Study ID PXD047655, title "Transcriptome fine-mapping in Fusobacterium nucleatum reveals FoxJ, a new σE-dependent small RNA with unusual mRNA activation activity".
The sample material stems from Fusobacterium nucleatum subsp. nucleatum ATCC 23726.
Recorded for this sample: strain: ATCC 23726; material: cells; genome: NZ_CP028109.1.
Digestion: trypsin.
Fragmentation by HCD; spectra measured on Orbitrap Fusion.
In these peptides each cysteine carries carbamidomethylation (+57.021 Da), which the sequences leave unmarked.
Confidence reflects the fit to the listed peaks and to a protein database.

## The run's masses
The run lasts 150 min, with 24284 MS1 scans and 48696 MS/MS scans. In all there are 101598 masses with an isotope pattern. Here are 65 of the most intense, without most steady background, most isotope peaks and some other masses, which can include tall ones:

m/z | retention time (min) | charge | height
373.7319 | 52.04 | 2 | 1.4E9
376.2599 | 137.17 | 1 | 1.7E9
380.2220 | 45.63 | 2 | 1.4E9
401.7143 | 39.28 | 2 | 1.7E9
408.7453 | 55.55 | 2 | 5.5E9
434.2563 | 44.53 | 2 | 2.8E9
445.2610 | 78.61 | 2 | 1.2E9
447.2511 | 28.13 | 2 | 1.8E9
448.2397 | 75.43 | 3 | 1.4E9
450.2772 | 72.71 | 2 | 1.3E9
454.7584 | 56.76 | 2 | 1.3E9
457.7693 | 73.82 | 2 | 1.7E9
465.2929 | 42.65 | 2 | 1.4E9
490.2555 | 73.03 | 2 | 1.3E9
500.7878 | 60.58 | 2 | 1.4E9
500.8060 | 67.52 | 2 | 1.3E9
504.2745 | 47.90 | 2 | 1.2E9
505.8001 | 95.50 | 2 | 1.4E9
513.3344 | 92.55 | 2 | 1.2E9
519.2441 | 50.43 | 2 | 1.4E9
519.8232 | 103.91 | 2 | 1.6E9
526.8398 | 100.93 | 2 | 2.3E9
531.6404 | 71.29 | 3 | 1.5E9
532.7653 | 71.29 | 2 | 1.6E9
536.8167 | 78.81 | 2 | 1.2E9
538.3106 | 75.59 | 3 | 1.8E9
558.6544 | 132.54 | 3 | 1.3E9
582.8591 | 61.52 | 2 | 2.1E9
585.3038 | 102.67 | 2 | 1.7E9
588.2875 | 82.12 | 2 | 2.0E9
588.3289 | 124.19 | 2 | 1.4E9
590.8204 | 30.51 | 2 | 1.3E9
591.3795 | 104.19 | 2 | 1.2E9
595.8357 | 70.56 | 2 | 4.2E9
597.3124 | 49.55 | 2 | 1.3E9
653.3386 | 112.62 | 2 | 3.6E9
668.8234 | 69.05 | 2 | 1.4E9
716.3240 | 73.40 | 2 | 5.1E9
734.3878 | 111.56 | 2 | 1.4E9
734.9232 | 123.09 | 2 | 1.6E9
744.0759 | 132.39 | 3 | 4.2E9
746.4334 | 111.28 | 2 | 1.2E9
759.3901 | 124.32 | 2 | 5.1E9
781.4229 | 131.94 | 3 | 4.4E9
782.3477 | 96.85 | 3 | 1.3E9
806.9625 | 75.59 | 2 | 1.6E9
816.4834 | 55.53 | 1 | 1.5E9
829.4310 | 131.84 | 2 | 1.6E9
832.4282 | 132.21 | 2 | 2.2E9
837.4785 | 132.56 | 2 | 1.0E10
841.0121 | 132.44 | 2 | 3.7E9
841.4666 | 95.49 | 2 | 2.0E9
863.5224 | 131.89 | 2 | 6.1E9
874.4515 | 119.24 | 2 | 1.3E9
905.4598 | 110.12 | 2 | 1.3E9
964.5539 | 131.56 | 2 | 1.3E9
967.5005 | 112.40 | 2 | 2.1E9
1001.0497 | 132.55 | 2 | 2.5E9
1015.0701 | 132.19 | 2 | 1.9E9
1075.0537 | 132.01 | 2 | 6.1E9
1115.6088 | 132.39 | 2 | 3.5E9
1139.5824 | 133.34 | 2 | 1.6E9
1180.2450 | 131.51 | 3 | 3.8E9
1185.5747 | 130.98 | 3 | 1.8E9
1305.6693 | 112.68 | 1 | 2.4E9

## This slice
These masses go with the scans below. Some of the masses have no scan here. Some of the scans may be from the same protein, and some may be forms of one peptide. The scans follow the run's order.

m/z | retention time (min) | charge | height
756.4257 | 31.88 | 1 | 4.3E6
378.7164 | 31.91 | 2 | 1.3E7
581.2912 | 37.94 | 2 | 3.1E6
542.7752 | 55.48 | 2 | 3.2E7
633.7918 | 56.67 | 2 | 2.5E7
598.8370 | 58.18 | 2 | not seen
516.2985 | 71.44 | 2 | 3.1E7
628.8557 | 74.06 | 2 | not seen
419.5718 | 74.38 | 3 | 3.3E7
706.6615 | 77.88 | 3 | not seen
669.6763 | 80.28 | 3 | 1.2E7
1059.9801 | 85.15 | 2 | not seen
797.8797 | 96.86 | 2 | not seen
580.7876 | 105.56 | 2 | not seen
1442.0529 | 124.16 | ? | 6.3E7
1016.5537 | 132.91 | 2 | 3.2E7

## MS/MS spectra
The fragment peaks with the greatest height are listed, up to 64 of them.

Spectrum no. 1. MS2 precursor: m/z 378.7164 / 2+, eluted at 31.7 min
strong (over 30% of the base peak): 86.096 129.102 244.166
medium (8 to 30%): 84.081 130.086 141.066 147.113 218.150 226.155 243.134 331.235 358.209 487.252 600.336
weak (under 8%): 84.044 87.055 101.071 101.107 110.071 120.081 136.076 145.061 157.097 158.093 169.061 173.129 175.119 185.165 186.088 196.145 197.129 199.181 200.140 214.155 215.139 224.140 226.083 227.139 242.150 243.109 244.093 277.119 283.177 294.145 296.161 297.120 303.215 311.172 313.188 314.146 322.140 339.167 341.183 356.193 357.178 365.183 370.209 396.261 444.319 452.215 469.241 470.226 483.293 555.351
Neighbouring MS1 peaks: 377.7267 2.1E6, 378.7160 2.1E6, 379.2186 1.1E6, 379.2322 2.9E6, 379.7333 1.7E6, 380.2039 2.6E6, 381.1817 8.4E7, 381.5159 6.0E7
Best hit: GVIENPK
P(correct): 0.85
Close rivals: GVLENPK, probability 0.15
The I/L forms fit the peaks equally well.
Protein: Metallo-beta-lactamase domain protein (HMPREF0397_1738, D5REV3)
Fragment annotation for the first candidate: {"imm. E-H2O": 84.044, "imm. K-NH3": 84.081, "imm. L/I": 86.096, "imm. N": 87.055, "imm. K": 101.107, "a2+": 129.102, "y1-NH3+": 130.086, "y1+": 147.113, "b2+": 157.097, "internal IE-CO": 215.139, "internal EN-H2O": 226.083, "y2-H2O+": 226.155, "y2-NH3+": 227.139, "internal IE": 243.134, "internal EN": 244.093, "y2+": 244.166, "internal IEN-H2O": 339.167, "y3-NH3+": 341.183, "internal IEN": 357.178, "y3+": 358.209, "y4-H2O+": 469.241, "y4-NH3+": 470.226, "y4+": 487.252, "y5+": 600.336}

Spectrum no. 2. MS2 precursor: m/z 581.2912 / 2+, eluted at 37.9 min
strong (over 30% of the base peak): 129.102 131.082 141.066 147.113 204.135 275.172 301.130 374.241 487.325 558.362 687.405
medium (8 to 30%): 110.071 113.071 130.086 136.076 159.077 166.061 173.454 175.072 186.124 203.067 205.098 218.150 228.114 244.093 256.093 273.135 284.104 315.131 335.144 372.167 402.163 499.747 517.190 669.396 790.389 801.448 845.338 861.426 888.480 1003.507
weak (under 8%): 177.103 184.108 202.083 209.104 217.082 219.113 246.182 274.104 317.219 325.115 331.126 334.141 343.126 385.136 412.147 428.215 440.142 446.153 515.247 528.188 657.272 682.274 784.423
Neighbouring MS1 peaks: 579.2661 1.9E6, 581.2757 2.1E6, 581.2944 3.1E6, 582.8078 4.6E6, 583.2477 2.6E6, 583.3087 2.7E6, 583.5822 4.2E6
Best hit: GTDSNEAIVGAK
P(correct): 0.99
Protein: Peptidase S8/S53 domain-containing protein (HMPREF0397_1983, D5RFJ8)
Fragment annotation: {"y1-H2O+": 129.102, "y1-NH3+": 130.086, "a2+": 131.082, "b2-H2O+": 141.066, "y1+": 147.113, "b2+": 159.077, "internal DS-CO": 175.072, "internal SN": 202.083, "internal DS": 203.067, "internal TD": 217.082, "y2+": 218.150, "internal NE": 244.093, "b3-H2O+": 256.093, "b3+": 274.104, "y3+": 275.172, "internal NEA": 315.131, "internal SNE": 331.126, "b4-H2O+": 343.126, "y4+": 374.241, "internal SNEA": 402.163, "internal NEAI": 428.215, "internal DSNE": 446.153, "y5+": 487.325, "y6+": 558.362, "y7-H2O+": 669.396, "y7+": 687.405, "y8-NH3+": 784.423, "y8+": 801.448, "y9+": 888.480, "y10+": 1003.507}

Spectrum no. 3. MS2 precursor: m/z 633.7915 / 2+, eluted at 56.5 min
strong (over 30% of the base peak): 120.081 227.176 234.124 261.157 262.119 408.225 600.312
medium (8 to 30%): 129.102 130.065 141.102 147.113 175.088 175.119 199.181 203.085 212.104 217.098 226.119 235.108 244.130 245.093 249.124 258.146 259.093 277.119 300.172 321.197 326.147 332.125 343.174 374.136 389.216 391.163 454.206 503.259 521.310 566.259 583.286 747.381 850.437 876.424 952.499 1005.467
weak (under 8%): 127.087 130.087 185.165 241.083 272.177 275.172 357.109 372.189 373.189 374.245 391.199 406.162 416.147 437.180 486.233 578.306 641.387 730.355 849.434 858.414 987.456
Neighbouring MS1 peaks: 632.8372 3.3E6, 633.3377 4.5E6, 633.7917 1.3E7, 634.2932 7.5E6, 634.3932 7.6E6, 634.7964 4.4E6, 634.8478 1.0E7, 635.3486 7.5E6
Best hit: NFEEFPNNQK
P(correct): 0.99
Protein: Metallo-beta-lactamase domain protein (HMPREF0397_1738, D5REV3)
Fragment annotation: {"imm. F": 120.081, "y1-H2O+": 129.102, "y1-NH3+": 130.087, "y1+": 147.113, "internal PN": 212.104, "a2+": 234.124, "internal EE-H2O": 241.083, "b2-NH3+": 245.093, "internal FE-CO": 249.124, "y2-NH3+": 258.146, "internal EE": 259.093, "b2+": 262.119, "y2+": 275.172, "internal FE": 277.119, "internal PNN": 326.147, "y3-NH3+": 372.189, "b3-NH3+": 374.136, "y3+": 389.216, "b3+": 391.163, "internal FEE": 406.162, "internal PNNQ": 454.206, "y4-NH3+": 486.233, "y4+": 503.259, "y5-NH3+": 583.286, "y5+": 600.312, "y6-NH3+": 730.355, "y6+": 747.381, "y7-H2O+": 858.414, "y7+": 876.424, "y8-H2O+": 987.456, "y8+": 1005.467}

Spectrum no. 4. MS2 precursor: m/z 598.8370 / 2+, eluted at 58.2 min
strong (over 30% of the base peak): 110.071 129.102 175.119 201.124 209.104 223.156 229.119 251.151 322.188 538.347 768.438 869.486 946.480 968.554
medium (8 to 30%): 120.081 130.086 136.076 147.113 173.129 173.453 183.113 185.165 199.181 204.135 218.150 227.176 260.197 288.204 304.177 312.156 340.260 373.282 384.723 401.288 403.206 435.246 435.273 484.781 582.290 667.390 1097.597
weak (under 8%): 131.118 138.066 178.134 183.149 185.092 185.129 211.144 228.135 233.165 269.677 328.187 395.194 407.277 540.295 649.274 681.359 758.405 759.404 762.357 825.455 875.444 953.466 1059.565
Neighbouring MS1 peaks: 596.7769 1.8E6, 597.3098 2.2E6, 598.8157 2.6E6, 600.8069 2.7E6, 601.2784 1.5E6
Best hit: VEVTTEHLLR
P(correct): 0.99
Protein: Peptidase S8/S53 domain-containing protein (HMPREF0397_1983, D5RFJ8)
Fragment annotation: {"imm. H": 110.071, "y1+": 175.119, "internal LL-CO": 199.181, "a2+": 201.124, "internal LL": 227.176, "b2+": 229.119, "y2+": 288.204, "b3+": 328.187, "y6++": 384.723, "y3+": 401.288, "y7++": 435.246, "y8++": 484.781, "y4+": 538.347, "y9-H2O++": 540.295, "y5+": 667.390, "y6+": 768.438, "y7+": 869.486, "y8+": 968.554, "y9+": 1097.597}
Likely interfering peptide: HIAIIMDGNGR [z=2] - b2+ 251.151, b3+ 322.188, y4+ 403.206, b4+ 435.273, y6+ 649.274, y7+ 762.357, y8+ 875.444, y9+ 946.480, y10+ 1059.565

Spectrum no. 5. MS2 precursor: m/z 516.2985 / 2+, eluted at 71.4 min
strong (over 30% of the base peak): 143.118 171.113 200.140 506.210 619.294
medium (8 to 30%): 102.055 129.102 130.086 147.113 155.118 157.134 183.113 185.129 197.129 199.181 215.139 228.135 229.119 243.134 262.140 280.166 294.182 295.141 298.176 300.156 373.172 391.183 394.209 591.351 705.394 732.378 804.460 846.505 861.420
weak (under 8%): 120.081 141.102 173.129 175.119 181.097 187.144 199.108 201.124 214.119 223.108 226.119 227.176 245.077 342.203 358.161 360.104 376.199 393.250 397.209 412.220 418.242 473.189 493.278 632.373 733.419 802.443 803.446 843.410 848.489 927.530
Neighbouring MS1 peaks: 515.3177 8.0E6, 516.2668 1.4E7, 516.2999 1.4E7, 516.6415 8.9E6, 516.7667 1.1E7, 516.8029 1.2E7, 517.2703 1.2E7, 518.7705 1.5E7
Best hit: NIVNPTVFK
P(correct): 0.99
Protein: Peptidase S8/S53 domain-containing protein (HMPREF0397_1983, D5RFJ8)
Fragment annotation: {"imm. F": 120.081, "y1-H2O+": 129.102, "y1-NH3+": 130.086, "y1+": 147.113, "a2+": 200.140, "b2+": 228.135, "internal PTV-H2O": 280.166, "y2+": 294.182, "internal PTV": 298.176, "y3+": 393.250, "internal VNPT": 412.220, "y5+": 591.351, "y6+": 705.394, "y7+": 804.460}
Likely interfering peptide: GLEILDEDK [z=2] - b2+ 171.113, y2+ 262.140, b3+ 300.156, y3+ 391.183, y4+ 506.210, y5+ 619.294, y6+ 732.378, y7+ 861.420

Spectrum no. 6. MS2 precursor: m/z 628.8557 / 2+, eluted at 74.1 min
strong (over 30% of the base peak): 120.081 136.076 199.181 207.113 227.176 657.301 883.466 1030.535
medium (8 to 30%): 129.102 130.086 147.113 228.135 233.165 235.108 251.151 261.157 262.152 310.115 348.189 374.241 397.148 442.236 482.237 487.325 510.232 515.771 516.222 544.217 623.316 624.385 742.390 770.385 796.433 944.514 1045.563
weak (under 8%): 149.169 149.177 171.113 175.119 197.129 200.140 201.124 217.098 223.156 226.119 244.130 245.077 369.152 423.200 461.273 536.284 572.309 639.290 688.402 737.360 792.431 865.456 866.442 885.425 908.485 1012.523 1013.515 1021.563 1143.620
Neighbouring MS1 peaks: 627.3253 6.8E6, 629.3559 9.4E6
Best hit: ILFSGDHILNK
P(correct): 0.99
Protein: Metallo-beta-lactamase domain protein (HMPREF0397_1738, D5REV3)
Fragment annotation: {"imm. F": 120.081, "y1-H2O+": 129.102, "y1-NH3+": 130.086, "y1+": 147.113, "a2+": 199.181, "internal LN-CO": 200.140, "internal FS-CO": 207.113, "internal FS-H2O": 217.098, "internal HI-CO": 223.156, "b2+": 227.176, "internal LN": 228.135, "internal FS": 235.108, "y2-NH3+": 244.130, "internal HI": 251.151, "y2+": 261.157, "internal GDH": 310.115, "b3+": 374.241, "internal SGDH": 397.148, "internal GDHI": 423.200, "b8++": 442.236, "b4+": 461.273, "y4+": 487.325, "y9++": 515.771, "y10++": 572.309, "y5+": 624.385, "a7+": 742.390, "b7+": 770.385, "y7+": 796.433, "b8-H2O+": 865.456, "y8-NH3+": 866.442, "b8+": 883.466, "y9-H2O+": 1012.523, "y9-NH3+": 1013.515, "y9+": 1030.535, "y10+": 1143.620}

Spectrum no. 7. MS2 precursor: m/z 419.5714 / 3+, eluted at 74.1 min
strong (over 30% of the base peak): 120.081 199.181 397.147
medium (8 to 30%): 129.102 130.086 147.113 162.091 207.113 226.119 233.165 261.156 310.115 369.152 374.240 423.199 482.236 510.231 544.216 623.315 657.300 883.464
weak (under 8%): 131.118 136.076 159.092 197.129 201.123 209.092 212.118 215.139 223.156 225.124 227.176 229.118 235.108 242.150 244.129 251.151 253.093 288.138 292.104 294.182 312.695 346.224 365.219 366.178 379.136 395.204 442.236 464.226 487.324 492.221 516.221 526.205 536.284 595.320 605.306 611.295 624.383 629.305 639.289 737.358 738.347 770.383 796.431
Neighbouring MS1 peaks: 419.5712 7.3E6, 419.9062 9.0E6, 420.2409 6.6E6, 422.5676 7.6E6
Same neutral mass as scan 6, in a different charge state and at about the same time. The peaks in common include scan 6's b7+, b8+, b8++, y1+, y2+, y4+, y5+ and y7+.
Best hit: ILFSGDHILNK
P(correct): 0.99
Protein: Metallo-beta-lactamase domain protein (HMPREF0397_1738, D5REV3)
Fragment annotation: {"imm. F": 120.081, "y1-H2O+": 129.102, "y1-NH3+": 130.086, "y1+": 147.113, "a2+": 199.181, "b2+": 227.176, "y2-NH3+": 244.129, "y2+": 261.156, "internal GDH": 310.115, "y5++": 312.695, "internal DHI": 366.178, "b3+": 374.240, "internal SGDH": 397.147, "internal GDHI": 423.199, "b8++": 442.236, "y4+": 487.324, "y5+": 624.383, "b7+": 770.383, "y7+": 796.431, "b8+": 883.464}

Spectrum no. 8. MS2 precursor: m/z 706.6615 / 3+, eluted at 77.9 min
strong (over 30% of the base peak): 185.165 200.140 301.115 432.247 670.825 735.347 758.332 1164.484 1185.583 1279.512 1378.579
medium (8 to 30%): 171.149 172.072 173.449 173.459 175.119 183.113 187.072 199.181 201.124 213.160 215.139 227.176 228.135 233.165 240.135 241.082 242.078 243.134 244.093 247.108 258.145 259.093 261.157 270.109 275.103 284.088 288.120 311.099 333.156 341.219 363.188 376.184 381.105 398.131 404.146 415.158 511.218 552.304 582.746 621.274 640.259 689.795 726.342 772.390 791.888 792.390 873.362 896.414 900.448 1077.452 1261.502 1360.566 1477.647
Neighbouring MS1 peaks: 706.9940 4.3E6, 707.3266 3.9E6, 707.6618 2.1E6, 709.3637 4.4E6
Best hit: NGENILVVDSGFDHEESEK
P(correct): 0.99
Protein: Metallo-beta-lactamase domain protein (HMPREF0397_1738, D5REV3)
Fragment annotation: {"b2+": 172.072, "y2-H2O+": 258.145, "b3-NH3+": 284.088, "b3+": 301.115, "internal NIL": 341.219, "y3+": 363.188, "b4-NH3+": 398.131, "b4+": 415.158, "b5-NH3+": 511.218, "y10++": 582.746, "y5+": 621.274, "y11++": 640.259, "y12++": 689.795, "y6+": 758.332, "y7+": 873.362, "y9+": 1077.452, "y10+": 1164.484, "y11-H2O+": 1261.502, "y11+": 1279.512, "y12-H2O+": 1360.566, "y12+": 1378.579, "y13+": 1477.647}

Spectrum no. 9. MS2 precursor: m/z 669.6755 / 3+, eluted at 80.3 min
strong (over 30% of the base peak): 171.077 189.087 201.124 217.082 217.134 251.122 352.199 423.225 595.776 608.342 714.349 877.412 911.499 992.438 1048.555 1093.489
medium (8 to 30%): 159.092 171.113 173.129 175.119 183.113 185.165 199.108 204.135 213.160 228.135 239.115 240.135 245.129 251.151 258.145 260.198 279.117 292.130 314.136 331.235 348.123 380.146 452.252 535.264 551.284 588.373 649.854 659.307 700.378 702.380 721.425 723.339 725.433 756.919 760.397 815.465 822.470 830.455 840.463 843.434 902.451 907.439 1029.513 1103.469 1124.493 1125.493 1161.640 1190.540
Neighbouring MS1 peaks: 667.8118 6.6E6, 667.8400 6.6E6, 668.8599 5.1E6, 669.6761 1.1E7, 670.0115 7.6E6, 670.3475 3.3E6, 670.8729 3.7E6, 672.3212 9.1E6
Best hit: TDMFLTHLHADHSGLALK
P(correct): 0.99
Protein: Metallo-beta-lactamase domain protein (HMPREF0397_1738, D5REV3)
Fragment annotation: {"a2+": 189.087, "b2+": 217.082, "internal SGL-H2O": 240.135, "internal SGL": 258.145, "y2+": 260.198, "y3+": 331.235, "b3+": 348.123, "internal LTH": 352.199, "y6+": 588.373, "y12++": 649.854, "y13++": 700.378, "y7+": 725.433, "y14++": 756.919, "y15++": 830.455, "y8+": 840.463, "y9+": 911.499, "y10+": 1048.555, "y11+": 1161.640}
Likely interfering peptide: FPTDYYQFEK [z=2] - b2+ 245.129, y3+ 423.225, y4+ 551.284, y5+ 714.349, y6+ 877.412, y7+ 992.438, y8+ 1093.489, y9+ 1190.540

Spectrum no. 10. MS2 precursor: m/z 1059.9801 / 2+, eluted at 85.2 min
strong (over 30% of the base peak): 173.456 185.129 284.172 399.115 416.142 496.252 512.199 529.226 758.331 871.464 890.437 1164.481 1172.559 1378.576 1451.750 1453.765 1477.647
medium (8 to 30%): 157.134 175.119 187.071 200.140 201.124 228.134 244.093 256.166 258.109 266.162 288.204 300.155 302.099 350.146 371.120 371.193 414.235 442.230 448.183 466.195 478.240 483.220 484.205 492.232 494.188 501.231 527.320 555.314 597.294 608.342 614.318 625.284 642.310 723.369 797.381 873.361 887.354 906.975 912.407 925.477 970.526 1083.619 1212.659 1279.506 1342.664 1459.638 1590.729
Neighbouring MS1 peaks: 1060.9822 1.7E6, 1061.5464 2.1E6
Against scan 8, this peptide measures about 0.98 Da heavier. Shared peaks include scan 8's y6+, y7+, y10+, y11+, y12+ and y13+. Shifted by that mass: that scan's b3+ to 302.099, b4+ to 416.142.
Best hit: N[+0.9840]GENILVVDSGFDHEESEK
P(correct): 0.85
Protein: Metallo-beta-lactamase domain protein (HMPREF0397_1738, D5REV3)
Fragment annotation: {"b3+": 302.099, "b4-NH3+": 399.115, "b4+": 416.142, "y4+": 492.232, "a5+": 501.231, "b5-NH3+": 512.199, "b5+": 529.226, "a6+": 614.318, "b6-NH3+": 625.284, "b6+": 642.310, "b7-H2O+": 723.369, "y6+": 758.331, "y7+": 873.361, "y10+": 1164.481, "y11+": 1279.506, "y12+": 1378.576, "y13-H2O+": 1459.638, "y13+": 1477.647, "y14+": 1590.729}

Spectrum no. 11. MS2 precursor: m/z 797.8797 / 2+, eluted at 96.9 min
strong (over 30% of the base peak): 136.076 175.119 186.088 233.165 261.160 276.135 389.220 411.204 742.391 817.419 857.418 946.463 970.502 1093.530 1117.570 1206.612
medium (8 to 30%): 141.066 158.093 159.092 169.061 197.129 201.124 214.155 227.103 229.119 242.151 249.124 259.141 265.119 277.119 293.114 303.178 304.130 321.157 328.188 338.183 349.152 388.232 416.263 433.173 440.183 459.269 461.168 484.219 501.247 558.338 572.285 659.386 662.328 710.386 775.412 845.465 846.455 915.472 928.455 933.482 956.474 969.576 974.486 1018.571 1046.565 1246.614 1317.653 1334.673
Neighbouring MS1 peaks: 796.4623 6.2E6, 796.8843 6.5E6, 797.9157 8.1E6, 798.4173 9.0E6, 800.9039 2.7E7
Best hit: ANYEFIDGIAYYR
P(correct): 0.99
Protein: Metallo-beta-lactamase domain protein (HMPREF0397_1738, D5REV3)
Fragment annotation: {"imm. Y": 136.076, "a2+": 158.093, "b2-NH3+": 169.061, "y1+": 175.119, "b2+": 186.088, "internal GIA": 242.151, "a3+": 321.157, "y2+": 338.183, "b3+": 349.152, "internal YEF": 440.183, "b4-NH3+": 461.168, "y3-NH3+": 484.219, "y3+": 501.247, "y4+": 572.285, "y6+": 742.391, "y7+": 857.418, "y8+": 970.502, "y9+": 1117.570, "y10+": 1246.614}

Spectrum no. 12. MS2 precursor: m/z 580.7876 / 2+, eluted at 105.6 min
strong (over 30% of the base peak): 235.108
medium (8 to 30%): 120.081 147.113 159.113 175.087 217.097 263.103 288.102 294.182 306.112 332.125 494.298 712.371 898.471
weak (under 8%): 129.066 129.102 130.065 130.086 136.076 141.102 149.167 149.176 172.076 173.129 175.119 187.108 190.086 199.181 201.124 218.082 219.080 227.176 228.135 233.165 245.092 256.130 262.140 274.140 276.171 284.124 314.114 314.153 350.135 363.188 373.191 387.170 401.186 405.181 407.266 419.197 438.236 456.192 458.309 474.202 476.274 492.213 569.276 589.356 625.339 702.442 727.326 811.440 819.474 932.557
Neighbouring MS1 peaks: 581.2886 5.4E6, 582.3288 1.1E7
Best hit: DFSVSMSIFK
P(correct): 0.99
Protein: Peptidase S8/S53 domain-containing protein (HMPREF0397_1983, D5RFJ8)
Fragment annotation: {"imm. F": 120.081, "y1-H2O+": 129.102, "y1-NH3+": 130.086, "y1+": 147.113, "internal SV-CO": 159.113, "internal SI-CO": 173.129, "internal SV": 187.108, "internal SI": 201.124, "internal SM": 219.080, "a2+": 235.108, "b2-H2O+": 245.092, "internal SVS-H2O": 256.130, "b2+": 263.103, "internal SVS": 274.140, "y2-H2O+": 276.171, "internal SMS-H2O": 288.102, "y2+": 294.182, "internal SMS": 306.112, "b3-H2O+": 332.125, "b3+": 350.135, "internal SVSM": 405.181, "y3+": 407.266, "internal SMSI": 419.197, "y4+": 494.298, "y5+": 625.339, "y6+": 712.371, "y7+": 811.440, "y8+": 898.471}

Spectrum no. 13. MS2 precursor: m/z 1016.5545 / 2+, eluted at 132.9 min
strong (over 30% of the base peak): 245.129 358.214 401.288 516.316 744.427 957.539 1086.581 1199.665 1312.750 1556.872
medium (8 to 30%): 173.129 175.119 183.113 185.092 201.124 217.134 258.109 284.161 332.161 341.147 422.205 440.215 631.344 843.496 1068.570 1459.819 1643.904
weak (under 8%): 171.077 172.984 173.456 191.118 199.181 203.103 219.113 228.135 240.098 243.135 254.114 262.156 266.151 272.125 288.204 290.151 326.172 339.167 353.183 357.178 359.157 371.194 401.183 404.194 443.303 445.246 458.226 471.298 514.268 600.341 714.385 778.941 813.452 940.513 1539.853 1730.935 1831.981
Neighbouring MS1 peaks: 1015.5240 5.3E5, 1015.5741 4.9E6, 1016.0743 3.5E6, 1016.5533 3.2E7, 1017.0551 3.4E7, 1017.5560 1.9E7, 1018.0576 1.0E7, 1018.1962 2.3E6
Best hit: VTTSSPFLIENVLDDLIR
P(correct): 0.99
Protein: YihY family protein (rbn, D5RCE2)
Fragment annotation: {"a2+": 173.129, "y1+": 175.119, "b2-H2O+": 183.113, "internal SP": 185.092, "b2+": 201.124, "internal TT": 203.103, "internal PF-CO": 217.134, "internal IE": 243.135, "internal PF": 245.129, "internal SSP-H2O": 254.114, "internal SSP": 272.125, "b3-H2O+": 284.161, "y2+": 288.204, "internal SPF": 332.161, "internal IEN-H2O": 339.167, "internal IEN": 357.178, "internal PFL": 358.214, "b4-H2O+": 371.194, "y3+": 401.288, "internal SPFL": 445.246, "b5-H2O+": 458.226, "internal PFLI": 471.298, "y4+": 516.316, "y10++": 600.341, "y5+": 631.344, "internal PFLIEN": 714.385, "y6+": 744.427, "y13++": 778.941, "y14-H2O++": 813.452, "y7+": 843.496, "y8-NH3+": 940.513, "y8+": 957.539, "y9-H2O+": 1068.570, "y9+": 1086.581, "y10+": 1199.665, "y11+": 1312.750, "y12+": 1459.819, "y13-NH3+": 1539.853, "y13+": 1556.872, "y14+": 1643.904, "y15+": 1730.935, "y16+": 1831.981}

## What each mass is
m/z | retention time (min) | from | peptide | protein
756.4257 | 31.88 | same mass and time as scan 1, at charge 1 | GVIENPK | Metallo-beta-lactamase domain protein (D5REV3)
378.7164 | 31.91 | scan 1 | GVIENPK | Metallo-beta-lactamase domain protein (D5REV3)
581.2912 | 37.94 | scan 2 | GTDSNEAIVGAK | Peptidase S8/S53 domain-containing protein (D5RFJ8)
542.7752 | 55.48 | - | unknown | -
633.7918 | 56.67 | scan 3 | NFEEFPNNQK | Metallo-beta-lactamase domain protein (D5REV3)
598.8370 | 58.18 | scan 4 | VEVTTEHLLR | Peptidase S8/S53 domain-containing protein (D5RFJ8)
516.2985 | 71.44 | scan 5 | NIVNPTVFK | Peptidase S8/S53 domain-containing protein (D5RFJ8)
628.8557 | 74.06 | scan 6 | ILFSGDHILNK | Metallo-beta-lactamase domain protein (D5REV3)
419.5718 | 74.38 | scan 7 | ILFSGDHILNK | Metallo-beta-lactamase domain protein (D5REV3)
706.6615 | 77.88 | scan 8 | NGENILVVDSGFDHEESEK | Metallo-beta-lactamase domain protein (D5REV3)
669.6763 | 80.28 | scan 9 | TDMFLTHLHADHSGLALK | Metallo-beta-lactamase domain protein (D5REV3)
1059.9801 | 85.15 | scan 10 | N[+0.9840]GENILVVDSGFDHEESEK | Metallo-beta-lactamase domain protein (D5REV3)
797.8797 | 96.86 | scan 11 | ANYEFIDGIAYYR | Metallo-beta-lactamase domain protein (D5REV3)
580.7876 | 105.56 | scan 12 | DFSVSMSIFK | Peptidase S8/S53 domain-containing protein (D5RFJ8)
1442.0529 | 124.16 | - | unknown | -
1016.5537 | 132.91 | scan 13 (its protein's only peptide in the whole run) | VTTSSPFLIENVLDDLIR | rbn (rests on one peptide)

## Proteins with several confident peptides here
- Scans 1, 3, 6, 7, 8, 9, 10 and 11: 6 peptides of Metallo-beta-lactamase domain protein (HMPREF0397_1738, D5REV3). These scans cover residues 31-49, 65-82, 183-193, 233-239, 283-292 and 312-324 of its 326 residues.
- Scans 2, 4, 5 and 12: 4 peptides of Peptidase S8/S53 domain-containing protein (HMPREF0397_1983, D5RFJ8). These scans cover residues 30-39, 83-94 and 144-162 of its 744 residues.